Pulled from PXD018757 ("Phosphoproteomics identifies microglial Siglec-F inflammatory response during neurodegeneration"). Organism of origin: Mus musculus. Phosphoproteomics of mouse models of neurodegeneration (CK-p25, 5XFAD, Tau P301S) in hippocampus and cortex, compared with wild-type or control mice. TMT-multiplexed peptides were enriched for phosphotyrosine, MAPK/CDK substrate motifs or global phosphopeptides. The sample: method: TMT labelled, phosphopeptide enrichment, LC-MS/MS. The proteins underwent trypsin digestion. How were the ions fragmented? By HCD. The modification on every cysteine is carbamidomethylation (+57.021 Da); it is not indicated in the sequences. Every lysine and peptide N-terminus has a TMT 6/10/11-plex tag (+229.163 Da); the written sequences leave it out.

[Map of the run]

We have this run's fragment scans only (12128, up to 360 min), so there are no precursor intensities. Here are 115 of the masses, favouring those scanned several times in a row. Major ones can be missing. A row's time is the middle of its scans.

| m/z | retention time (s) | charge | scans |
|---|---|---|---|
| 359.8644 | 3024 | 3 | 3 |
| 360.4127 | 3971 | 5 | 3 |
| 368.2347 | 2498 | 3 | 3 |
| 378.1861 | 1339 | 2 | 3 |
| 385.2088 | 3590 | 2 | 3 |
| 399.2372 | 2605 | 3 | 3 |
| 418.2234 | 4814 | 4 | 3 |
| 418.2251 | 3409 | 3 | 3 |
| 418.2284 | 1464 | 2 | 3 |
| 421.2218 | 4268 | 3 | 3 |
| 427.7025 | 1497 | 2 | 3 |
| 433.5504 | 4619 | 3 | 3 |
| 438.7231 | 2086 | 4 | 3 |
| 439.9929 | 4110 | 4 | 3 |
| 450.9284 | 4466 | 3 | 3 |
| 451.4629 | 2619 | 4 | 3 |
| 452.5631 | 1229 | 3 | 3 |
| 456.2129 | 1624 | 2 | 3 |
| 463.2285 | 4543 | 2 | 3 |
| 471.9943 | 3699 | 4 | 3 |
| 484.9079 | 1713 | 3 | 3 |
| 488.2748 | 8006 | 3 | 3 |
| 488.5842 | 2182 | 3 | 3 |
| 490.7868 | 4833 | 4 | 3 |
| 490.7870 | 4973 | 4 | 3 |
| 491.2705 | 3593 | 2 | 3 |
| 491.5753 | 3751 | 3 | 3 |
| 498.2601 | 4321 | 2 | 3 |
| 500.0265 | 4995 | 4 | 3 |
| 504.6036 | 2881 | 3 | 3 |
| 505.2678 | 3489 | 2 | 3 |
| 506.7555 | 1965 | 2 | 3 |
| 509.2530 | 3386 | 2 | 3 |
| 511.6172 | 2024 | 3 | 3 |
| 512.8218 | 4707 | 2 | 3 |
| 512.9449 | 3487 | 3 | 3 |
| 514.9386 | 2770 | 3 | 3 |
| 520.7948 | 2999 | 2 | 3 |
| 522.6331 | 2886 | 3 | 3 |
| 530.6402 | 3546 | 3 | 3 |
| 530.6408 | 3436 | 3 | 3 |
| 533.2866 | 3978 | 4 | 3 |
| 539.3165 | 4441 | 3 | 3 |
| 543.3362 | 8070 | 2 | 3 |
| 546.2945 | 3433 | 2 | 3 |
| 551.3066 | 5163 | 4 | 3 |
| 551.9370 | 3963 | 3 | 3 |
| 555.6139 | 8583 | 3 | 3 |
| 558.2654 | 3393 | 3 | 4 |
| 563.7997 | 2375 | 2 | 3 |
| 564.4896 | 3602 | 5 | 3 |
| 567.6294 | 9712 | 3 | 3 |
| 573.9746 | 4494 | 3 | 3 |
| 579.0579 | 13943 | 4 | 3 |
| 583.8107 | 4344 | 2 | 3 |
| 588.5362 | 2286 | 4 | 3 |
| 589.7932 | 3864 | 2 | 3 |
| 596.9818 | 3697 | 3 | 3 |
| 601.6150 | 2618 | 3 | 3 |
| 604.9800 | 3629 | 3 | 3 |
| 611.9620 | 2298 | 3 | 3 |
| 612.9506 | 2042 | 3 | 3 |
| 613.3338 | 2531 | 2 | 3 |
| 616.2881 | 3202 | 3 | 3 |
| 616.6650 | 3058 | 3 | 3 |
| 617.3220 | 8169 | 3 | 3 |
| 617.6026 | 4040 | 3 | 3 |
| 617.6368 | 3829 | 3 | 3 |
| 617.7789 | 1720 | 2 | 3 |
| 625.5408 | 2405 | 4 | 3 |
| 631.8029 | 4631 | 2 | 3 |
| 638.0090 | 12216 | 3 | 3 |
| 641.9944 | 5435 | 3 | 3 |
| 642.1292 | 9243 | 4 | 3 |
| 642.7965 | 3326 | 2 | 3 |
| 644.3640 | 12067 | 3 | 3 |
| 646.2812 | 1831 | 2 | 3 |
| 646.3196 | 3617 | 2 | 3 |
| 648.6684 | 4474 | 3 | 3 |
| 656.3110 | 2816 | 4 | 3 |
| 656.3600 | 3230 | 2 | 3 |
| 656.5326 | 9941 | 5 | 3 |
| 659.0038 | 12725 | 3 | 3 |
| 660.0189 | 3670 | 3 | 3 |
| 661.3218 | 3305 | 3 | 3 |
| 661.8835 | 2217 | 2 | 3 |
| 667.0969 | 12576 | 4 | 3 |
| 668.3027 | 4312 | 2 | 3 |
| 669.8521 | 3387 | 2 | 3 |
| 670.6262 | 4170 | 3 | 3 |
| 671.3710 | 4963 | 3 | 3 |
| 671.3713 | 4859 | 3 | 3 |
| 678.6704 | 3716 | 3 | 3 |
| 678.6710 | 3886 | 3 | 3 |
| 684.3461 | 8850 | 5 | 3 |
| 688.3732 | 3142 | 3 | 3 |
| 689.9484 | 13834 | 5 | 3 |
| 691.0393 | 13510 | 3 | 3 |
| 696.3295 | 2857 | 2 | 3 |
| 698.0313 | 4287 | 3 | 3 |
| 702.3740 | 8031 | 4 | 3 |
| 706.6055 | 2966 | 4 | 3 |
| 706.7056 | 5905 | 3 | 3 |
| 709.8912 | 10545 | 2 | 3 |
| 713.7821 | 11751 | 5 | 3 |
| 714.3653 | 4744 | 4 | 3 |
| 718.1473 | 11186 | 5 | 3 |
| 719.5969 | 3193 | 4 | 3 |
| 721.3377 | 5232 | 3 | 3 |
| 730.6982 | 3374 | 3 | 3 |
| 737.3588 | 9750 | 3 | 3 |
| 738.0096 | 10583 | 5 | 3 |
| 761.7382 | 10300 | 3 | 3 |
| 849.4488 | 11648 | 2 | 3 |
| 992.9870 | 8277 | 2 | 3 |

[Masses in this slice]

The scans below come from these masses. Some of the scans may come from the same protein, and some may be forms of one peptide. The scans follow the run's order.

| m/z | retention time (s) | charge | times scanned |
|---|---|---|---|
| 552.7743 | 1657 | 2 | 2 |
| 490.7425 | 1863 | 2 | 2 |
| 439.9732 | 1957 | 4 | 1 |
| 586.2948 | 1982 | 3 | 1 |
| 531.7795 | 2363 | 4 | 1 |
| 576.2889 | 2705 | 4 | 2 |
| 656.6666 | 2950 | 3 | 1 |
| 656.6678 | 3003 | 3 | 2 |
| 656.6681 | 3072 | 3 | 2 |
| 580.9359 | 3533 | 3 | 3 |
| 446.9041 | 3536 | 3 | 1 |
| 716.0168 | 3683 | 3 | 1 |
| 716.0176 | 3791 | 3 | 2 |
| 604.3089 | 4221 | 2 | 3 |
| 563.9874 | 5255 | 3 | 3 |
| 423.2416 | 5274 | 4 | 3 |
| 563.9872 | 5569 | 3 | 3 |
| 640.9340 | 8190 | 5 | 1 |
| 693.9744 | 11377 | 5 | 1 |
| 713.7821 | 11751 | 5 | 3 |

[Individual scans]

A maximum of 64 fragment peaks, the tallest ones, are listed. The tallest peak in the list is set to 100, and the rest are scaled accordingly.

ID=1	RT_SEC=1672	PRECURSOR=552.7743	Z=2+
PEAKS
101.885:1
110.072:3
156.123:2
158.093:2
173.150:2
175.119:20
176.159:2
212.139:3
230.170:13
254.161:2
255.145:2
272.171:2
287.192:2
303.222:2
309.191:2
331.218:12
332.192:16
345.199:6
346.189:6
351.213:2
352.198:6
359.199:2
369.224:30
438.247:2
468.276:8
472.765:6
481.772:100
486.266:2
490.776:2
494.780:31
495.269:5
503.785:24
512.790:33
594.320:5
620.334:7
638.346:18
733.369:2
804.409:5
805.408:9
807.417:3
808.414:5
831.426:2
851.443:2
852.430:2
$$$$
Putative peptide: THTS(+79.97)PPR, 98%
Source protein: Hepatic and glial cell adhesion molecule (Hepacam, Q640R3)
What each peak is: immonium H at 110.072, y1-NH3 at 158.093, y1 at 175.119, whole tag at 230.170, y2-H2O at 254.161, y2-NH3 at 255.145, y2 at 272.171, a1 at 303.222, b1 at 331.218, y3-H2O at 351.213, y3-NH3 at 352.198, y3 at 369.224, y4-H3PO4 at 438.247, b2 at 468.276, precursor-H3PO4^2 at 503.785, b4-H3PO4 at 638.346

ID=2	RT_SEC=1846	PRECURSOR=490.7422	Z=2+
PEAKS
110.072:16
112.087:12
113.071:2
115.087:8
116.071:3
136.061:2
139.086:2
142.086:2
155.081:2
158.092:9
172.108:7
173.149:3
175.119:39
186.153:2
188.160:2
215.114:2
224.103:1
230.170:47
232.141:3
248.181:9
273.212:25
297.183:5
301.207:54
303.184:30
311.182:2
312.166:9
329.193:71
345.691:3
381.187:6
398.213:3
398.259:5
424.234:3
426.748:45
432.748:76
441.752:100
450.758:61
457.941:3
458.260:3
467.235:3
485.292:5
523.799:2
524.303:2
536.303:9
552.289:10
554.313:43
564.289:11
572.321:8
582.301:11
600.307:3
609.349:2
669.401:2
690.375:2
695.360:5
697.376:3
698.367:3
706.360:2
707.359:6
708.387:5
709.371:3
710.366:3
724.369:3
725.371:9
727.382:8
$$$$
Putative peptide: APSS(+79.97)PGR, 99%
Source protein: Hepatic and glial cell adhesion molecule (Hepacam, Q640R3)
What each peak is: immonium R-NH3 at 112.087, int PG at 155.081, y1-NH3 at 158.092, y1 at 175.119, y2-NH3 at 215.114, whole tag at 230.170, y2 at 232.141, a1 at 273.212, b1 at 301.207, y3-H2O at 311.182, y3-NH3 at 312.166, y3 at 329.193, y4-H3PO4 at 398.213, b2 at 398.259, precursor-H3PO4^2 at 441.752, b3 at 485.292, b4-H3PO4 at 554.313, y6-H3PO4 at 582.301, b6-H3PO4 at 708.387

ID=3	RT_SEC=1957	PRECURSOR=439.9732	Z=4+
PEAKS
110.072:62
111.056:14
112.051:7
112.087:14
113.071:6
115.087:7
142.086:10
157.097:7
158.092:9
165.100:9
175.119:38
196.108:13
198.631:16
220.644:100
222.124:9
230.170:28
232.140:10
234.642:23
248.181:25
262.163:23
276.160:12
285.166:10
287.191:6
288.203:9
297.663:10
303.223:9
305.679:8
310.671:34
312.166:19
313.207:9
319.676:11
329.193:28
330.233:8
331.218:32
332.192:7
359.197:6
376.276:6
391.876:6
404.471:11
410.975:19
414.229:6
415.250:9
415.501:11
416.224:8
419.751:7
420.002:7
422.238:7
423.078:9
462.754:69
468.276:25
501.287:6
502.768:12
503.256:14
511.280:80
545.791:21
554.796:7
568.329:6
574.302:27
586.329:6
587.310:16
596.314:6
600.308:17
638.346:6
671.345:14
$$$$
Against scan 1, the neutral mass is about 652.33 Da heavier. Shared peaks include scan 1's b1, b2 and y1.
Putative peptide: THTS(+79.97)PPRAPSSPGR, 90%; or THT(+79.97)SPPRAPSSPGR, 10%
Positional isomers that this scan does not fully resolve.
Source protein: Hepatic and glial cell adhesion molecule (Hepacam, Q640R3)
What each peak is, taking the likeliest candidate: immonium H at 110.072, immonium R-NH3 at 112.087, y1-NH3 at 158.092, y3^2 at 165.100, y1 at 175.119, whole tag at 230.170, y2 at 232.140, b2^2 at 234.642, b3-H2O^2 at 276.160, b3^2 at 285.166, a1 at 303.223, y3-NH3 at 312.166, b4-H3PO4^2 at 319.676, y3 at 329.193, b1 at 331.218, y8^2 at 414.229, y4 at 416.224, y9^2 at 462.754, b2 at 468.276, y10-NH3^2 at 502.768, y5 at 503.256, y10^2 at 511.280, y11-H3PO4^2 at 545.791, y12-H3PO4^2 at 596.314, y6 at 600.308, b4-H3PO4 at 638.346, y7 at 671.345

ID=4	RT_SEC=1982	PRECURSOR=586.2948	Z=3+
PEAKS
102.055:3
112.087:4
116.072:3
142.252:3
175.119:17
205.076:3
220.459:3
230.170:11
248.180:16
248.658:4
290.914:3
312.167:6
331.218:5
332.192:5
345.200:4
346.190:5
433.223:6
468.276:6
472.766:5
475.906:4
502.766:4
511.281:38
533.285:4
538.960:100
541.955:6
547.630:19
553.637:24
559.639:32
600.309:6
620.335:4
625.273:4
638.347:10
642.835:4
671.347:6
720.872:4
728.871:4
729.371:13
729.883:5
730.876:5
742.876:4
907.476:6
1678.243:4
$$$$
The same neutral mass as scan 3, in a different charge state and at about the same time. Recurring here: that scan's b1, b2, y1, y6, y7 and y10^2.
Putative peptide: THTS(+79.97)PPRAPSSPGR, 80%; or THT(+79.97)SPPRAPSSPGR, 10%
Positional isomers that this scan does not fully resolve.
Source protein: Hepatic and glial cell adhesion molecule (Hepacam, Q640R3)
What each peak is, taking the likeliest candidate: immonium R-NH3 at 112.087, y1 at 175.119, whole tag at 230.170, y3-NH3 at 312.167, b1 at 331.218, b2 at 468.276, y10-NH3^2 at 502.766, y10^2 at 511.281, precursor-H3PO4^3 at 553.637, y6 at 600.309, b4-H3PO4 at 638.347, y7 at 671.347, y9-NH3 at 907.476

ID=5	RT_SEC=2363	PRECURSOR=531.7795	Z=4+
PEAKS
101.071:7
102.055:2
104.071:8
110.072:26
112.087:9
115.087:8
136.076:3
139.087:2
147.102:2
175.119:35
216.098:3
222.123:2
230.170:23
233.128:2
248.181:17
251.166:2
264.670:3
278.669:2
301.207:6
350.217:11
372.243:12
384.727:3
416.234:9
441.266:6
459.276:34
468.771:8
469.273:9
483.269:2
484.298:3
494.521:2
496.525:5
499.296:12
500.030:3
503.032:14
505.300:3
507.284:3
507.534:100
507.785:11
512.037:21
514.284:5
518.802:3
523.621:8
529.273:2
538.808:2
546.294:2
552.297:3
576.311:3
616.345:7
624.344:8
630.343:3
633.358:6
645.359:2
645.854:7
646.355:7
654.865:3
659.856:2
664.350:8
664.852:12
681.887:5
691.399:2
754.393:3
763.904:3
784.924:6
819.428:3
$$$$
Putative peptide: AASPYSQRPAS(+79.97)PTAVRR, 98%
Source protein: Plakophilin-4 (Pkp4, Q68FH0)
What each peak is: immonium Q at 101.071, immonium R-NH3 at 112.087, immonium Y at 136.076, y1 at 175.119, whole tag at 230.170, y4^2 at 251.166, b1 at 301.207, y6^2 at 350.217, b2 at 372.243, y7-H3PO4^2 at 384.727, b3-H2O at 441.266, b3 at 459.276, y9-H3PO4^2 at 468.771, y9-H3PO4^2 iso1 at 469.273, y4-NH3 at 484.298, precursor-H3PO4^4 at 507.284, b11-H3PO4^2 at 664.350, b11-H3PO4^2 iso1 at 664.852

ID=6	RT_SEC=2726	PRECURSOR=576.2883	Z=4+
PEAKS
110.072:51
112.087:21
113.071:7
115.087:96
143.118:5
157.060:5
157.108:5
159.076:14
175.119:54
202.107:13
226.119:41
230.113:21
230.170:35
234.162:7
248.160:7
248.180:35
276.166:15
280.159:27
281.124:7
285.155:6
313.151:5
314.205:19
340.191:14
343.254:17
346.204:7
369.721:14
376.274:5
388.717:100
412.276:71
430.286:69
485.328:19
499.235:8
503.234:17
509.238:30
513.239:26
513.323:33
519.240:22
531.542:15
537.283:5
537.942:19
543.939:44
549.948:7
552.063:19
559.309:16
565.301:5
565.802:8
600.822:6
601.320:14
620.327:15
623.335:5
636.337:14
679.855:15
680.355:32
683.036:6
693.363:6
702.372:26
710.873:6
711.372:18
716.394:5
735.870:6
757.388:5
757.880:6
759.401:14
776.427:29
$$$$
Putative peptide: LS(+79.97)M(+15.99)PQSAAVNTTPPHNRR, 75%; or LSM(+15.99)PQS(+79.97)AAVNTTPPHNRR, 5%; or LSM(+15.99)PQSAAVNTT(+79.97)PPHNRR, 5%
Positional isomers that this scan does not fully resolve.
Source protein: Ral GTPase-activating protein subunit beta (Ralgapb, Q8BQZ4)
What each peak is, taking the likeliest candidate: immonium H at 110.072, immonium R-NH3 at 112.087, y1-H2O at 157.108, y1 at 175.119, int SAA at 230.113, whole tag at 230.170, int AVN at 285.155, int PQS at 313.151, y5^2 at 340.191, b1 at 343.254, y6^2 at 388.717, b2-H3PO4 at 412.276, b3-H3PO4 at 559.309, y13^2 at 710.873, y6-NH3 at 759.401, y6 at 776.427

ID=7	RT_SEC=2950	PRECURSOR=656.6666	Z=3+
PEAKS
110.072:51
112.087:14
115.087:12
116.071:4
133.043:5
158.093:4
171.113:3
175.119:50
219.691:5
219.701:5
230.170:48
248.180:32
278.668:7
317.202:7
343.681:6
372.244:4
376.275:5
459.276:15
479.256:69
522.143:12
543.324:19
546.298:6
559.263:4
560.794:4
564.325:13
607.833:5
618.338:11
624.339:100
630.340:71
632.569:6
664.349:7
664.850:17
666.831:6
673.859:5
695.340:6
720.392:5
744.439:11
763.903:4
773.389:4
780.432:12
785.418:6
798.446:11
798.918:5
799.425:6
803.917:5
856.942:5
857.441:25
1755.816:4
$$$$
Compared with scan 5, the neutral mass is about 156.11 Da lighter. Recurring here: that scan's b2, b3 and y1.
Putative peptide: AASPYS(+79.97)QRPASPTAVR, 70%; or AASPYSQRPAS(+79.97)PTAVR, 20%
Positional isomers that this scan does not fully resolve.
Source protein: Plakophilin-4 (Pkp4, Q68FH0)
What each peak is, taking the likeliest candidate: immonium R-NH3 at 112.087, y1-NH3 at 158.093, y1 at 175.119, whole tag at 230.170, b2 at 372.244, b3 at 459.276, y5 at 543.324, b11-H3PO4^2 at 664.349, y8-H2O at 780.432, y8 at 798.446, b14-H3PO4^2 at 798.918, b14-H3PO4^2 iso1 at 799.425

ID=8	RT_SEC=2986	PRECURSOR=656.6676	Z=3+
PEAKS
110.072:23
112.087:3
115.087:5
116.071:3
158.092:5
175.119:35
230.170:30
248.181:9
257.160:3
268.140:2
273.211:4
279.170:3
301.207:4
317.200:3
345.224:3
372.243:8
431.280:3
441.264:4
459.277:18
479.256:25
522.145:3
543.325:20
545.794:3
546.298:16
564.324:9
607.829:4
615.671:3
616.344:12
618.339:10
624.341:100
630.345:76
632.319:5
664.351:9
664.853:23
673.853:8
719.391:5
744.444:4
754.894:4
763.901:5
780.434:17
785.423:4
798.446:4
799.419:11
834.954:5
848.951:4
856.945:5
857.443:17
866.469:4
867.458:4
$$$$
Compared with scan 5, the neutral mass is about 156.11 Da lighter. The peaks in common include scan 5's b1, b2, b3 and y1.
Putative peptide: AASPYSQRPAS(+79.97)PTAVR, 90%; or AASPYS(+79.97)QRPASPTAVR, 5%
Positional isomers that this scan does not fully resolve.
Source protein: Plakophilin-4 (Pkp4, Q68FH0)
What each peak is, taking the likeliest candidate: immonium R-NH3 at 112.087, y1-NH3 at 158.092, y1 at 175.119, whole tag at 230.170, y2-NH3 at 257.160, a1 at 273.211, b1 at 301.207, y3 at 345.224, b2 at 372.243, a3 at 431.280, b3-H2O at 441.264, b3 at 459.277, y5 at 543.325, b8^2 at 545.794, int PYSQR at 632.319, b11-H3PO4^2 at 664.351, b5 at 719.391, y8-H3PO4 at 780.434

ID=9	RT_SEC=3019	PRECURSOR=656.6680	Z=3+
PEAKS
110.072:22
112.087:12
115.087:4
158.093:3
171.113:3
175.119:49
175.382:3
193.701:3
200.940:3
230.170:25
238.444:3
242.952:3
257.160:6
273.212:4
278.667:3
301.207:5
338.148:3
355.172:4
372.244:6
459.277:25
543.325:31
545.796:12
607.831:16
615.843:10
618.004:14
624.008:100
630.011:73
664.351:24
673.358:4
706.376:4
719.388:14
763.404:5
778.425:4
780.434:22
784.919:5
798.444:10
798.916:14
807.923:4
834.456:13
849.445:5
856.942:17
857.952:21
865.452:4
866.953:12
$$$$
The same precursor as scan 8. The peaks in common include that scan's b1, b2, b3, b5, b8^2, y1 and y5.
Putative peptide: AASPYSQRPAS(+79.97)PTAVR, 98%
Source protein: Plakophilin-4 (Pkp4, Q68FH0)
What each peak is: immonium R-NH3 at 112.087, y1-NH3 at 158.093, int AV at 171.113, y1 at 175.119, whole tag at 230.170, y2-NH3 at 257.160, a1 at 273.212, b1 at 301.207, b2 at 372.244, b3 at 459.277, y5 at 543.325, b8^2 at 545.796, precursor-H3PO4^3 at 624.008, b11-H3PO4^2 at 664.351, y13-H3PO4^2 at 706.376, b5 at 719.388, b13-H3PO4^2 at 763.404, y8-H3PO4 at 780.434, b14-H3PO4^2 at 798.916

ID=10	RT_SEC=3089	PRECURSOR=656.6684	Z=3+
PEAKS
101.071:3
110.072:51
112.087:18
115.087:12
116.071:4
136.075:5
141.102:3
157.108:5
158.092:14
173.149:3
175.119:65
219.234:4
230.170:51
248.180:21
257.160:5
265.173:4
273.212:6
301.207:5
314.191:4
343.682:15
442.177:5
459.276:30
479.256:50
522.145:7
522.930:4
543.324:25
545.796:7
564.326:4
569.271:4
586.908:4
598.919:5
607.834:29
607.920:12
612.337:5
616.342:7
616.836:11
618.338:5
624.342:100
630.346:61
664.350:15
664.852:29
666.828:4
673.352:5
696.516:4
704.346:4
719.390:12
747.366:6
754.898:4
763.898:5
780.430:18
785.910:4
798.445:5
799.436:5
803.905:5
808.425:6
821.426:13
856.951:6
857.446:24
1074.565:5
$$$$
Same precursor as scan 9. Recurring here: that scan's b1, b3, b5, b8^2, y1 and y5.
Putative peptide: AASPYSQRPAS(+79.97)PTAVR, 75%; or AASPYS(+79.97)QRPASPTAVR, 15%
Positional isomers that this scan does not fully resolve.
Source protein: Plakophilin-4 (Pkp4, Q68FH0)
What each peak is, taking the likeliest candidate: immonium Q at 101.071, immonium R-NH3 at 112.087, immonium Y at 136.075, y1-H2O at 157.108, y1-NH3 at 158.092, y1 at 175.119, whole tag at 230.170, y2-NH3 at 257.160, a1 at 273.212, b1 at 301.207, b3 at 459.276, y5 at 543.324, b8^2 at 545.796, b11-H3PO4^2 at 664.350, b5 at 719.390, y8-H3PO4 at 780.430

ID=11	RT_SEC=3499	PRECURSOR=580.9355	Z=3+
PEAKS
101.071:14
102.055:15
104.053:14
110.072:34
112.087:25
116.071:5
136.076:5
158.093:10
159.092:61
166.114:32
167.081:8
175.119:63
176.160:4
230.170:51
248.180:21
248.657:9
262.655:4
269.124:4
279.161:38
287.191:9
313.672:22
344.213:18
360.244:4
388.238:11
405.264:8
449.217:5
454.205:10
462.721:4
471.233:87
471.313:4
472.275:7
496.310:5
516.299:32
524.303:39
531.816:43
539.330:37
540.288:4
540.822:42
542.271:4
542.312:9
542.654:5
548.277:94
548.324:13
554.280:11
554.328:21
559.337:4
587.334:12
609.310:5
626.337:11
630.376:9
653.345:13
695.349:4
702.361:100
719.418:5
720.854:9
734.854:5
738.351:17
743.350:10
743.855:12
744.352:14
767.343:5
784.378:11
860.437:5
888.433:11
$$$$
Putative peptide: GTQADWES(+79.97)PERR, 99%
Source protein: Voltage-dependent R-type calcium channel subunit alpha-1E (Cacna1e, Q61290)
What each peak is: immonium Q at 101.071, immonium E at 102.055, immonium R-NH3 at 112.087, y1-NH3 at 158.093, immonium W at 159.092, y2^2 at 166.114, y1 at 175.119, whole tag at 230.170, y4^2 at 279.161, b1 at 287.191, y5-H3PO4^2 at 313.672, a2 at 360.244, b2 at 388.238, y7-H3PO4^2 at 471.233, b3 at 516.299, y4-NH3 at 540.288, precursor-H3PO4^3 at 548.277, a4 at 559.337, b4 at 587.334, y5-H3PO4 at 626.337, b5 at 702.361, b11-H3PO4^2 at 734.854, b6 at 888.433

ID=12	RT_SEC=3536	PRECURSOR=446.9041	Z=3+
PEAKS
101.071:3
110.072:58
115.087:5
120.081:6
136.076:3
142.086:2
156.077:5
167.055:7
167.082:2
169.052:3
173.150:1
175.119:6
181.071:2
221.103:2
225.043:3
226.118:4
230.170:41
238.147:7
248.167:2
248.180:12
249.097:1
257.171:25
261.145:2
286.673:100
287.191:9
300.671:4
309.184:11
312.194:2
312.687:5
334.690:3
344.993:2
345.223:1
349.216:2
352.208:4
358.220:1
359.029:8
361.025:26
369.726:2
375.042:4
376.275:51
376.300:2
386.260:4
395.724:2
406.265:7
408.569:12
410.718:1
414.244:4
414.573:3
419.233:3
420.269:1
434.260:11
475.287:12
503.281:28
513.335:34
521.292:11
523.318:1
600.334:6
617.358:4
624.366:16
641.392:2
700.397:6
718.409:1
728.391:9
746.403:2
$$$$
Putative peptide: GFS(+79.97)PQHK, 99%
Source protein: Protein phosphatase 3 catalytic subunit alpha (Ppp3ca, P63328)
What each peak is: immonium Q at 101.071, immonium H at 110.072, immonium F at 120.081, int PQ at 226.118, whole tag at 230.170, y2^2 at 257.171, b1 at 287.191, y3-NH3^2 at 312.687, y4^2 at 369.726, y1 at 376.275, a2 at 406.265, precursor-H3PO4^3 at 414.244, b2 at 434.260, b3-H3PO4 at 503.281, y2 at 513.335, b4-H3PO4 at 600.334, y3-NH3 at 624.366, y3 at 641.392, b5-H3PO4 at 728.391

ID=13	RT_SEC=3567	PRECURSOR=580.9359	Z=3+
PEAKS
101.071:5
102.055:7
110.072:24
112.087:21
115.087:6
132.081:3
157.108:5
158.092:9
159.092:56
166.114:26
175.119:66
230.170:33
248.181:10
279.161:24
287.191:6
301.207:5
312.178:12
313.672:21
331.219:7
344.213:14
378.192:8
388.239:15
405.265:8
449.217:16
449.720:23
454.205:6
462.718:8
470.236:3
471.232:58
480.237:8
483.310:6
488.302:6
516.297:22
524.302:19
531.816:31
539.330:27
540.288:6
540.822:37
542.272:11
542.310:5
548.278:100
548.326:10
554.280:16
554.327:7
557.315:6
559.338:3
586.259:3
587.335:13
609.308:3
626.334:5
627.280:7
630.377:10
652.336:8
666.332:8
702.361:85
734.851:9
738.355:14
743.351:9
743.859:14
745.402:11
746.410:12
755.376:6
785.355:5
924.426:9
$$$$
Same precursor as scan 11. The peaks in common include scan 11's b1, b2, b3, b4, b5, y1, y2^2 and y4^2.
Putative peptide: GTQADWES(+79.97)PERR, 99%
Source protein: Voltage-dependent R-type calcium channel subunit alpha-1E (Cacna1e, Q61290)
What each peak is: immonium Q at 101.071, immonium E at 102.055, immonium R-NH3 at 112.087, y1-H2O at 157.108, y1-NH3 at 158.092, immonium W at 159.092, y2^2 at 166.114, y1 at 175.119, whole tag at 230.170, y4^2 at 279.161, b1 at 287.191, y5-H3PO4^2 at 313.672, y2 at 331.219, y6-H3PO4^2 at 378.192, b2 at 388.239, y7-H3PO4^2 at 471.232, a3 at 488.302, b3 at 516.297, y4-NH3 at 540.288, precursor-H3PO4^3 at 548.278, y4 at 557.315, a4 at 559.338, b4 at 587.335, y5-H3PO4 at 626.334, b5 at 702.361, b11-H3PO4^2 at 734.851, y6-H3PO4 at 755.376

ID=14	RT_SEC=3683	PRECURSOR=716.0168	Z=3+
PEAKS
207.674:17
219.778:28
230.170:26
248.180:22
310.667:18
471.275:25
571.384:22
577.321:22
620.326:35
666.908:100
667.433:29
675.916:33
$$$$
Putative peptide: LSM(+15.99)PQSAAVNTT(+79.97)PPHNR, 40%; or LSM(+15.99)PQS(+79.97)AAVNTTPPHNR, 10%; or LSM(+15.99)PQSAAVNT(+79.97)TPPHNR, 5%; or something unlisted, 45%
Positional isomers that this scan does not fully resolve.
Source protein: Ral GTPase-activating protein subunit beta (Ralgapb, Q8BQZ4), if the peptide is right
What each peak is, taking the likeliest candidate: whole tag at 230.170, y5^2 at 310.667, b3 at 577.321, y5 at 620.326

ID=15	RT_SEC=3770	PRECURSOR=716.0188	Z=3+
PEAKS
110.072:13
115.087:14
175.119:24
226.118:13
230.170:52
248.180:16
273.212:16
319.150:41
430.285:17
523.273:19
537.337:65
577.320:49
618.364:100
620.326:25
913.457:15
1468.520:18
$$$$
Putative peptide: LSM(+15.99)PQSAAVNTT(+79.97)PPHNR, 55%; or LSM(+15.99)PQS(+79.97)AAVNTTPPHNR, 25%; or LSM(+15.99)PQSAAVNT(+79.97)TPPHNR, 10%
Positional isomers that this scan does not fully resolve.
Source protein: Ral GTPase-activating protein subunit beta (Ralgapb, Q8BQZ4)
What each peak is, taking the likeliest candidate: immonium H at 110.072, y1 at 175.119, whole tag at 230.170, b2 at 430.285, y4 at 523.273, b3 at 577.320, y5 at 620.326

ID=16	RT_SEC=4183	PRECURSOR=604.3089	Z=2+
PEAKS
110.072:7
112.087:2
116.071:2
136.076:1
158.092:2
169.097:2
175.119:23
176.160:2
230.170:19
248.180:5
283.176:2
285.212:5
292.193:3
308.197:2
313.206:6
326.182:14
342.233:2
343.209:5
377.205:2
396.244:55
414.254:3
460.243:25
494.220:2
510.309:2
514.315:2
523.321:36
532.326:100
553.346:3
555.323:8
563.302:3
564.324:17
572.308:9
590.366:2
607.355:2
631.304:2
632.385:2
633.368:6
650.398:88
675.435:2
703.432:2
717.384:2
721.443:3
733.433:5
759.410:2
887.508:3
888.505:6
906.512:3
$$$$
Putative peptide: M(+15.99)T(+79.97)PPLPAR, 99%
Source protein: Glial fibrillary acidic protein (Gfap, P03995)
What each peak is: immonium R-NH3 at 112.087, y1-NH3 at 158.092, y1 at 175.119, whole tag at 230.170, int PPL at 308.197, y3-NH3 at 326.182, y3 at 343.209, b1 at 377.205, b2-H3PO4 at 460.243, b2-CH4SO at 494.220, y5 at 553.346, precursor-H3PO4^2 at 555.323, precursor-CH4SO^2 at 572.308, y6-NH3 at 633.368, y6 at 650.398, y7-H3PO4 at 733.433

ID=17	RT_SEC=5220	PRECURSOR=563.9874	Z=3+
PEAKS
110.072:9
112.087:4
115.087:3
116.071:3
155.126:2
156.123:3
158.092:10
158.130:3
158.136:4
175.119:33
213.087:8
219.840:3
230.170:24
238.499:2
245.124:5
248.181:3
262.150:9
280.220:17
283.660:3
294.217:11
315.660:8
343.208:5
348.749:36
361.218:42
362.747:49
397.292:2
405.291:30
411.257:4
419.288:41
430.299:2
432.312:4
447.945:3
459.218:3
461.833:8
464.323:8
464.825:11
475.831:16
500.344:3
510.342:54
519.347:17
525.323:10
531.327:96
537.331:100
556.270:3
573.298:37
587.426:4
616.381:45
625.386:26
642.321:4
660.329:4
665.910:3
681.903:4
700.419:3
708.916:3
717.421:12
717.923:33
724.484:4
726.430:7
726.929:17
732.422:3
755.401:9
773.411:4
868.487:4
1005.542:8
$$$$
Putative peptide: KHLLS(+79.97)PDVSR, 99%
Source protein: Voltage-dependent R-type calcium channel subunit alpha-1E (Cacna1e, Q61290)
What each peak is: immonium H at 110.072, immonium R-NH3 at 112.087, y1-NH3 at 158.092, y1 at 175.119, int PD at 213.087, whole tag at 230.170, y2-NH3 at 245.124, y2 at 262.150, b1^2 at 294.217, y3-H2O at 343.208, y3 at 361.218, b2^2 at 362.747, b3^2 at 419.288, y4-NH3 at 459.218, b4^2 at 475.831, b5-H3PO4^2 at 510.342, precursor-H3PO4^3 at 531.327, y5-NH3 at 556.270, y5 at 573.298, b1 at 587.426, b7-H3PO4^2 at 616.381, y6-H3PO4 at 642.321, b8-H3PO4^2 at 665.910, b2 at 724.484, y7-H3PO4 at 755.401, y8-H3PO4 at 868.487, y9-H3PO4 at 1005.542

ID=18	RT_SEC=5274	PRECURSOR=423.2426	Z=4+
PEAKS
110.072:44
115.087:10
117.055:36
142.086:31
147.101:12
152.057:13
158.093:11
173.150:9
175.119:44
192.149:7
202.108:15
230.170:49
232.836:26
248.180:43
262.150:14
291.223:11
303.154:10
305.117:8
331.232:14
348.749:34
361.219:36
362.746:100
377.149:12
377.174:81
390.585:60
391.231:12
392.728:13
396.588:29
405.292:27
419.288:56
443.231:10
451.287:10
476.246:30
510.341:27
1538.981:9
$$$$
The same neutral mass as scan 17, at another charge. Shared peaks include scan 17's b2^2, b3^2, y1, y2 and y3.
Putative peptide: KHLLS(+79.97)PDVSR, 99%
Source protein: Voltage-dependent R-type calcium channel subunit alpha-1E (Cacna1e, Q61290)
What each peak is: immonium H at 110.072, y1-NH3 at 158.093, y1 at 175.119, whole tag at 230.170, y2 at 262.150, y3 at 361.219, b2^2 at 362.746, b3^2 at 419.288, y4 at 476.246, b5-H3PO4^2 at 510.341

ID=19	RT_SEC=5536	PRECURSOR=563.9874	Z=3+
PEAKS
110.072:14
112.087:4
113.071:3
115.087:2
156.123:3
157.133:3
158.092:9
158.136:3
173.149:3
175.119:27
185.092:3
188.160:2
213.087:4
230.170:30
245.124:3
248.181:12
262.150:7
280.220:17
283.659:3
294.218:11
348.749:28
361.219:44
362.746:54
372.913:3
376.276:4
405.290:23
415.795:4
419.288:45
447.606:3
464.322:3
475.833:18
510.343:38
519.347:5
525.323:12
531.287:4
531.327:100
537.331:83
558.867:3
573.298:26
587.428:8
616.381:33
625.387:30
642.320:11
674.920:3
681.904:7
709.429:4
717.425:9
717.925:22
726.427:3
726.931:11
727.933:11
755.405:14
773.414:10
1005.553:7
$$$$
Same precursor as scan 17, but 5 min later. Recurring here: scan 17's b1^2, b2^2, b3^2, b4^2, y1, y2, y3 and y5.
Putative peptide: KHLLS(+79.97)PDVSR, 99%
Source protein: Voltage-dependent R-type calcium channel subunit alpha-1E (Cacna1e, Q61290)
What each peak is: immonium H at 110.072, immonium R-NH3 at 112.087, y1-NH3 at 158.092, y1 at 175.119, int PD-CO at 185.092, int PD at 213.087, whole tag at 230.170, y2-NH3 at 245.124, y2 at 262.150, b1^2 at 294.218, y3 at 361.219, b2^2 at 362.746, b3^2 at 419.288, b4^2 at 475.833, b5-H3PO4^2 at 510.343, precursor-H3PO4^3 at 531.327, b6-H3PO4^2 at 558.867, y5 at 573.298, b1 at 587.428, b7-H3PO4^2 at 616.381, y6-H3PO4 at 642.320, b9-H3PO4^2 at 709.429, y7-H3PO4 at 755.405, y9-H3PO4 at 1005.553

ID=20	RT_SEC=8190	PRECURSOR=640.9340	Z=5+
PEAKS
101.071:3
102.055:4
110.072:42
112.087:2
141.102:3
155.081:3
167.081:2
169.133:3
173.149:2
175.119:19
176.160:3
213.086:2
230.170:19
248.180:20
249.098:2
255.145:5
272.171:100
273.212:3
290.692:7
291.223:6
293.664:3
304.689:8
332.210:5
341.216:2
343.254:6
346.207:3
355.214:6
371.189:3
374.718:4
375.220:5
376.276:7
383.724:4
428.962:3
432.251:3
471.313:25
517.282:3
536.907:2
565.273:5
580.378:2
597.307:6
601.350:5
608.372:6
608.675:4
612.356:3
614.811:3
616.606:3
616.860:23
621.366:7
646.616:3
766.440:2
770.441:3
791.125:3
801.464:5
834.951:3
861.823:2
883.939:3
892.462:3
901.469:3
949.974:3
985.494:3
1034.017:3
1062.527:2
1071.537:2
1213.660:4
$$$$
Putative peptide: LQHTGPADDGATRS(+79.97)PSIDSIQKDPR, 50%; or LQHTGPADDGATRSPS(+79.97)IDSIQKDPR, 15%; or LQHTGPADDGATRSPSIDS(+79.97)IQKDPR, 15%; or LQHTGPADDGAT(+79.97)RSPSIDSIQKDPR, 10%
Positional isomers that this scan does not fully resolve.
Source protein: Plakophilin-4 (Pkp4, Q68FH0)
What each peak is, taking the likeliest candidate: immonium Q at 101.071, immonium H at 110.072, immonium R-NH3 at 112.087, int GP at 155.081, y1 at 175.119, int DP at 213.086, whole tag at 230.170, y2-NH3 at 255.145, y2 at 272.171, b3^2 at 304.689, b1 at 343.254, b4-H2O^2 at 346.207, b4^2 at 355.214, b5-H2O^2 at 374.718, b5^2 at 383.724, b6^2 at 432.251, b2 at 471.313, a3 at 580.378, int QKD at 601.350, b3 at 608.372, b5 at 766.440

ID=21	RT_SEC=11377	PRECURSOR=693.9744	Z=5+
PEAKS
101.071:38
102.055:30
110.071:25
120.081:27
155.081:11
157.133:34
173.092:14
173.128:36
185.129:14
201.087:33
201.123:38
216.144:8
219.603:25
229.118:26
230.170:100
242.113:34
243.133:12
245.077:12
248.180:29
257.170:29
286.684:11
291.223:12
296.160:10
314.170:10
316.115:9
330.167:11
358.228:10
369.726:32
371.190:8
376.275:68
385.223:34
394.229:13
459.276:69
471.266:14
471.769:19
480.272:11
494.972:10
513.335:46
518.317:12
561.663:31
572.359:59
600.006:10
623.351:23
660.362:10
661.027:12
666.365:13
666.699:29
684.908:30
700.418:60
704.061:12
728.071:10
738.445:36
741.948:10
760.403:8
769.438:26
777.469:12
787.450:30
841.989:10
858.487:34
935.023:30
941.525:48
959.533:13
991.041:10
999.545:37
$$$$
Relative to scan 12, this peptide measures about 2127.15 Da heavier. The peaks in common include that scan's y1, y2, y2^2 and y4^2.
Putative peptide: QTLQSATVEAIEADEAIKGFS(+79.97)PQHK, 99%
Source protein: Protein phosphatase 3 catalytic subunit alpha (Ppp3ca, P63328)
What each peak is: immonium Q at 101.071, immonium E at 102.055, immonium H at 110.071, immonium F at 120.081, int AT-H2O at 155.081, int AI-CO at 157.133, int AT at 173.092, int TV-CO at 173.128, int AI at 185.129, int EA at 201.087, int TV at 201.123, int VE at 229.118, whole tag at 230.170, int IE at 243.133, int DE at 245.077, y2^2 at 257.170, int EAI-H2O at 296.160, int EAI at 314.170, int EAD at 316.115, int TVE at 330.167, b1 at 358.228, y4^2 at 369.726, y1 at 376.275, b2 at 459.276, y2 at 513.335, b3 at 572.359, y8-H3PO4^2 at 684.908, b4 at 700.418, y4 at 738.445, y16^3 at 760.403, b5-H2O at 769.438, b5 at 787.450, b6 at 858.487, b7-H2O at 941.525, b7 at 959.533

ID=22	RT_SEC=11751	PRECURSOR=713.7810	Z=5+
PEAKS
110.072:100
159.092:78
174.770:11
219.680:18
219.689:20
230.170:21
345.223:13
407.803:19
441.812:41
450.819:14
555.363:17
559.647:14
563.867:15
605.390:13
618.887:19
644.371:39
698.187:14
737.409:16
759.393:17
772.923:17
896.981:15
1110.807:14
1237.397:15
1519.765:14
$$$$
Putative peptide: LKIS(+79.97)PEQHWDFTAEDLKDLGEIGR, 90%
Source protein: Dual specificity mitogen-activated protein kinase kinase 4 (Map2k4, P47809)
What each peak is: immonium H at 110.072, immonium W at 159.092, whole tag at 230.170, y3 at 345.223, b4-H3PO4^2 at 441.812, b7-H3PO4^2 at 618.887, y6 at 644.371, y11^2 at 737.409, y7 at 759.393, y12^2 at 772.923, y14^2 at 896.981

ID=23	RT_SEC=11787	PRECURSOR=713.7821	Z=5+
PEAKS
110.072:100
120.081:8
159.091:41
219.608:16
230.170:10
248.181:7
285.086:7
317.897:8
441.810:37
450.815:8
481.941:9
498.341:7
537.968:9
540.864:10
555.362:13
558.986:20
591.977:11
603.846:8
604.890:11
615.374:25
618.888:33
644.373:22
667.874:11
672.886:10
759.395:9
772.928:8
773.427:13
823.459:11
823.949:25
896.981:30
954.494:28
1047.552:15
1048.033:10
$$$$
The same precursor as scan 22. The peaks in common include scan 22's y6, y7, y12^2 and y14^2.
Putative peptide: LKIS(+79.97)PEQHWDFTAEDLKDLGEIGR, 99%
Source protein: Dual specificity mitogen-activated protein kinase kinase 4 (Map2k4, P47809)
What each peak is: immonium H at 110.072, immonium F at 120.081, immonium W at 159.091, whole tag at 230.170, b4-H3PO4^2 at 441.810, b6^2 at 603.846, y9^2 at 615.374, b7-H3PO4^2 at 618.888, y6 at 644.373, b7^2 at 667.874, y10^2 at 672.886, y7 at 759.395, y12^2 at 772.928, y12^2 iso1 at 773.427, y13^2 at 823.459, y14^2 at 896.981, y15^2 at 954.494, y16^2 at 1047.552

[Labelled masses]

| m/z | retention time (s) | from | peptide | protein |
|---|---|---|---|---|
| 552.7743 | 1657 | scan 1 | THTS(+79.97)PPR | Hepacam |
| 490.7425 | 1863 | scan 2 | APSS(+79.97)PGR | Hepacam |
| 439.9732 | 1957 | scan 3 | THTS(+79.97)PPRAPSSPGR (site uncertain) | Hepacam |
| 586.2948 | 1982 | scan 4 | THTS(+79.97)PPRAPSSPGR (site uncertain) | Hepacam |
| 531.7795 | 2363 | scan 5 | AASPYSQRPAS(+79.97)PTAVRR | Pkp4 |
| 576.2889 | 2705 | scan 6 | LS(+79.97)M(+15.99)PQSAAVNTTPPHNRR (site uncertain) | Ralgapb |
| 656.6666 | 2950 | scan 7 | AASPYS(+79.97)QRPASPTAVR (site uncertain) | Pkp4 |
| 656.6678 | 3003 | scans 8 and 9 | AASPYSQRPAS(+79.97)PTAVR | Pkp4 |
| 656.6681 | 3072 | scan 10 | AASPYSQRPAS(+79.97)PTAVR (site uncertain) | Pkp4 |
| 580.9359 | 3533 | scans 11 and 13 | GTQADWES(+79.97)PERR | Cacna1e |
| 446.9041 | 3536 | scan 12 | GFS(+79.97)PQHK | Ppp3ca |
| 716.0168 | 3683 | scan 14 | LSM(+15.99)PQSAAVNTT(+79.97)PPHNR (only a guess) | Ralgapb, if the peptide is right |
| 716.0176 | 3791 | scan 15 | LSM(+15.99)PQSAAVNTT(+79.97)PPHNR (site uncertain) | Ralgapb |
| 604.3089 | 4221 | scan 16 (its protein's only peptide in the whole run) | M(+15.99)T(+79.97)PPLPAR | Gfap (rests on one peptide) |
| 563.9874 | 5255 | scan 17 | KHLLS(+79.97)PDVSR | Cacna1e |
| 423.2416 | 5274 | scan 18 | KHLLS(+79.97)PDVSR | Cacna1e |
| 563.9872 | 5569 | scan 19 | KHLLS(+79.97)PDVSR | Cacna1e |
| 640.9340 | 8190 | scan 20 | LQHTGPADDGATRS(+79.97)PSIDSIQKDPR (site uncertain) | Pkp4 |
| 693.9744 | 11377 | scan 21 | QTLQSATVEAIEADEAIKGFS(+79.97)PQHK | Ppp3ca |
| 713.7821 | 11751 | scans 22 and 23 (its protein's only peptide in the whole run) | LKIS(+79.97)PEQHWDFTAEDLKDLGEIGR | Map2k4 (rests on one peptide) |

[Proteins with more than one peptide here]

- Scans 1, 2, 3 and 4: 3 peptides of Hepatic and glial cell adhesion molecule (Hepacam, Q640R3). These scans cover residues 376-389 of its 418 residues.
- Scans 5, 7, 8, 9, 10 and 20: 3 peptides of Plakophilin-4 (Pkp4, Q68FH0). These scans cover residues 270-286 and 496-520 of its 1190 residues.
- Scans 6 and 15: 2 peptides of Ral GTPase-activating protein subunit beta (Ralgapb, Q8BQZ4). These scans cover residues 368-385 of its 1484 residues. Scan 14 may belong here too.
- Scans 11, 13, 17, 18 and 19: 2 peptides of Voltage-dependent R-type calcium channel subunit alpha-1E (Cacna1e, Q61290). These scans cover residues 2050-2059 and 2066-2077 of its 2272 residues.
- Scans 12 and 21: 2 peptides of Protein phosphatase 3 catalytic subunit alpha (Ppp3ca, P63328). These scans cover residues 442-466 of its 521 residues.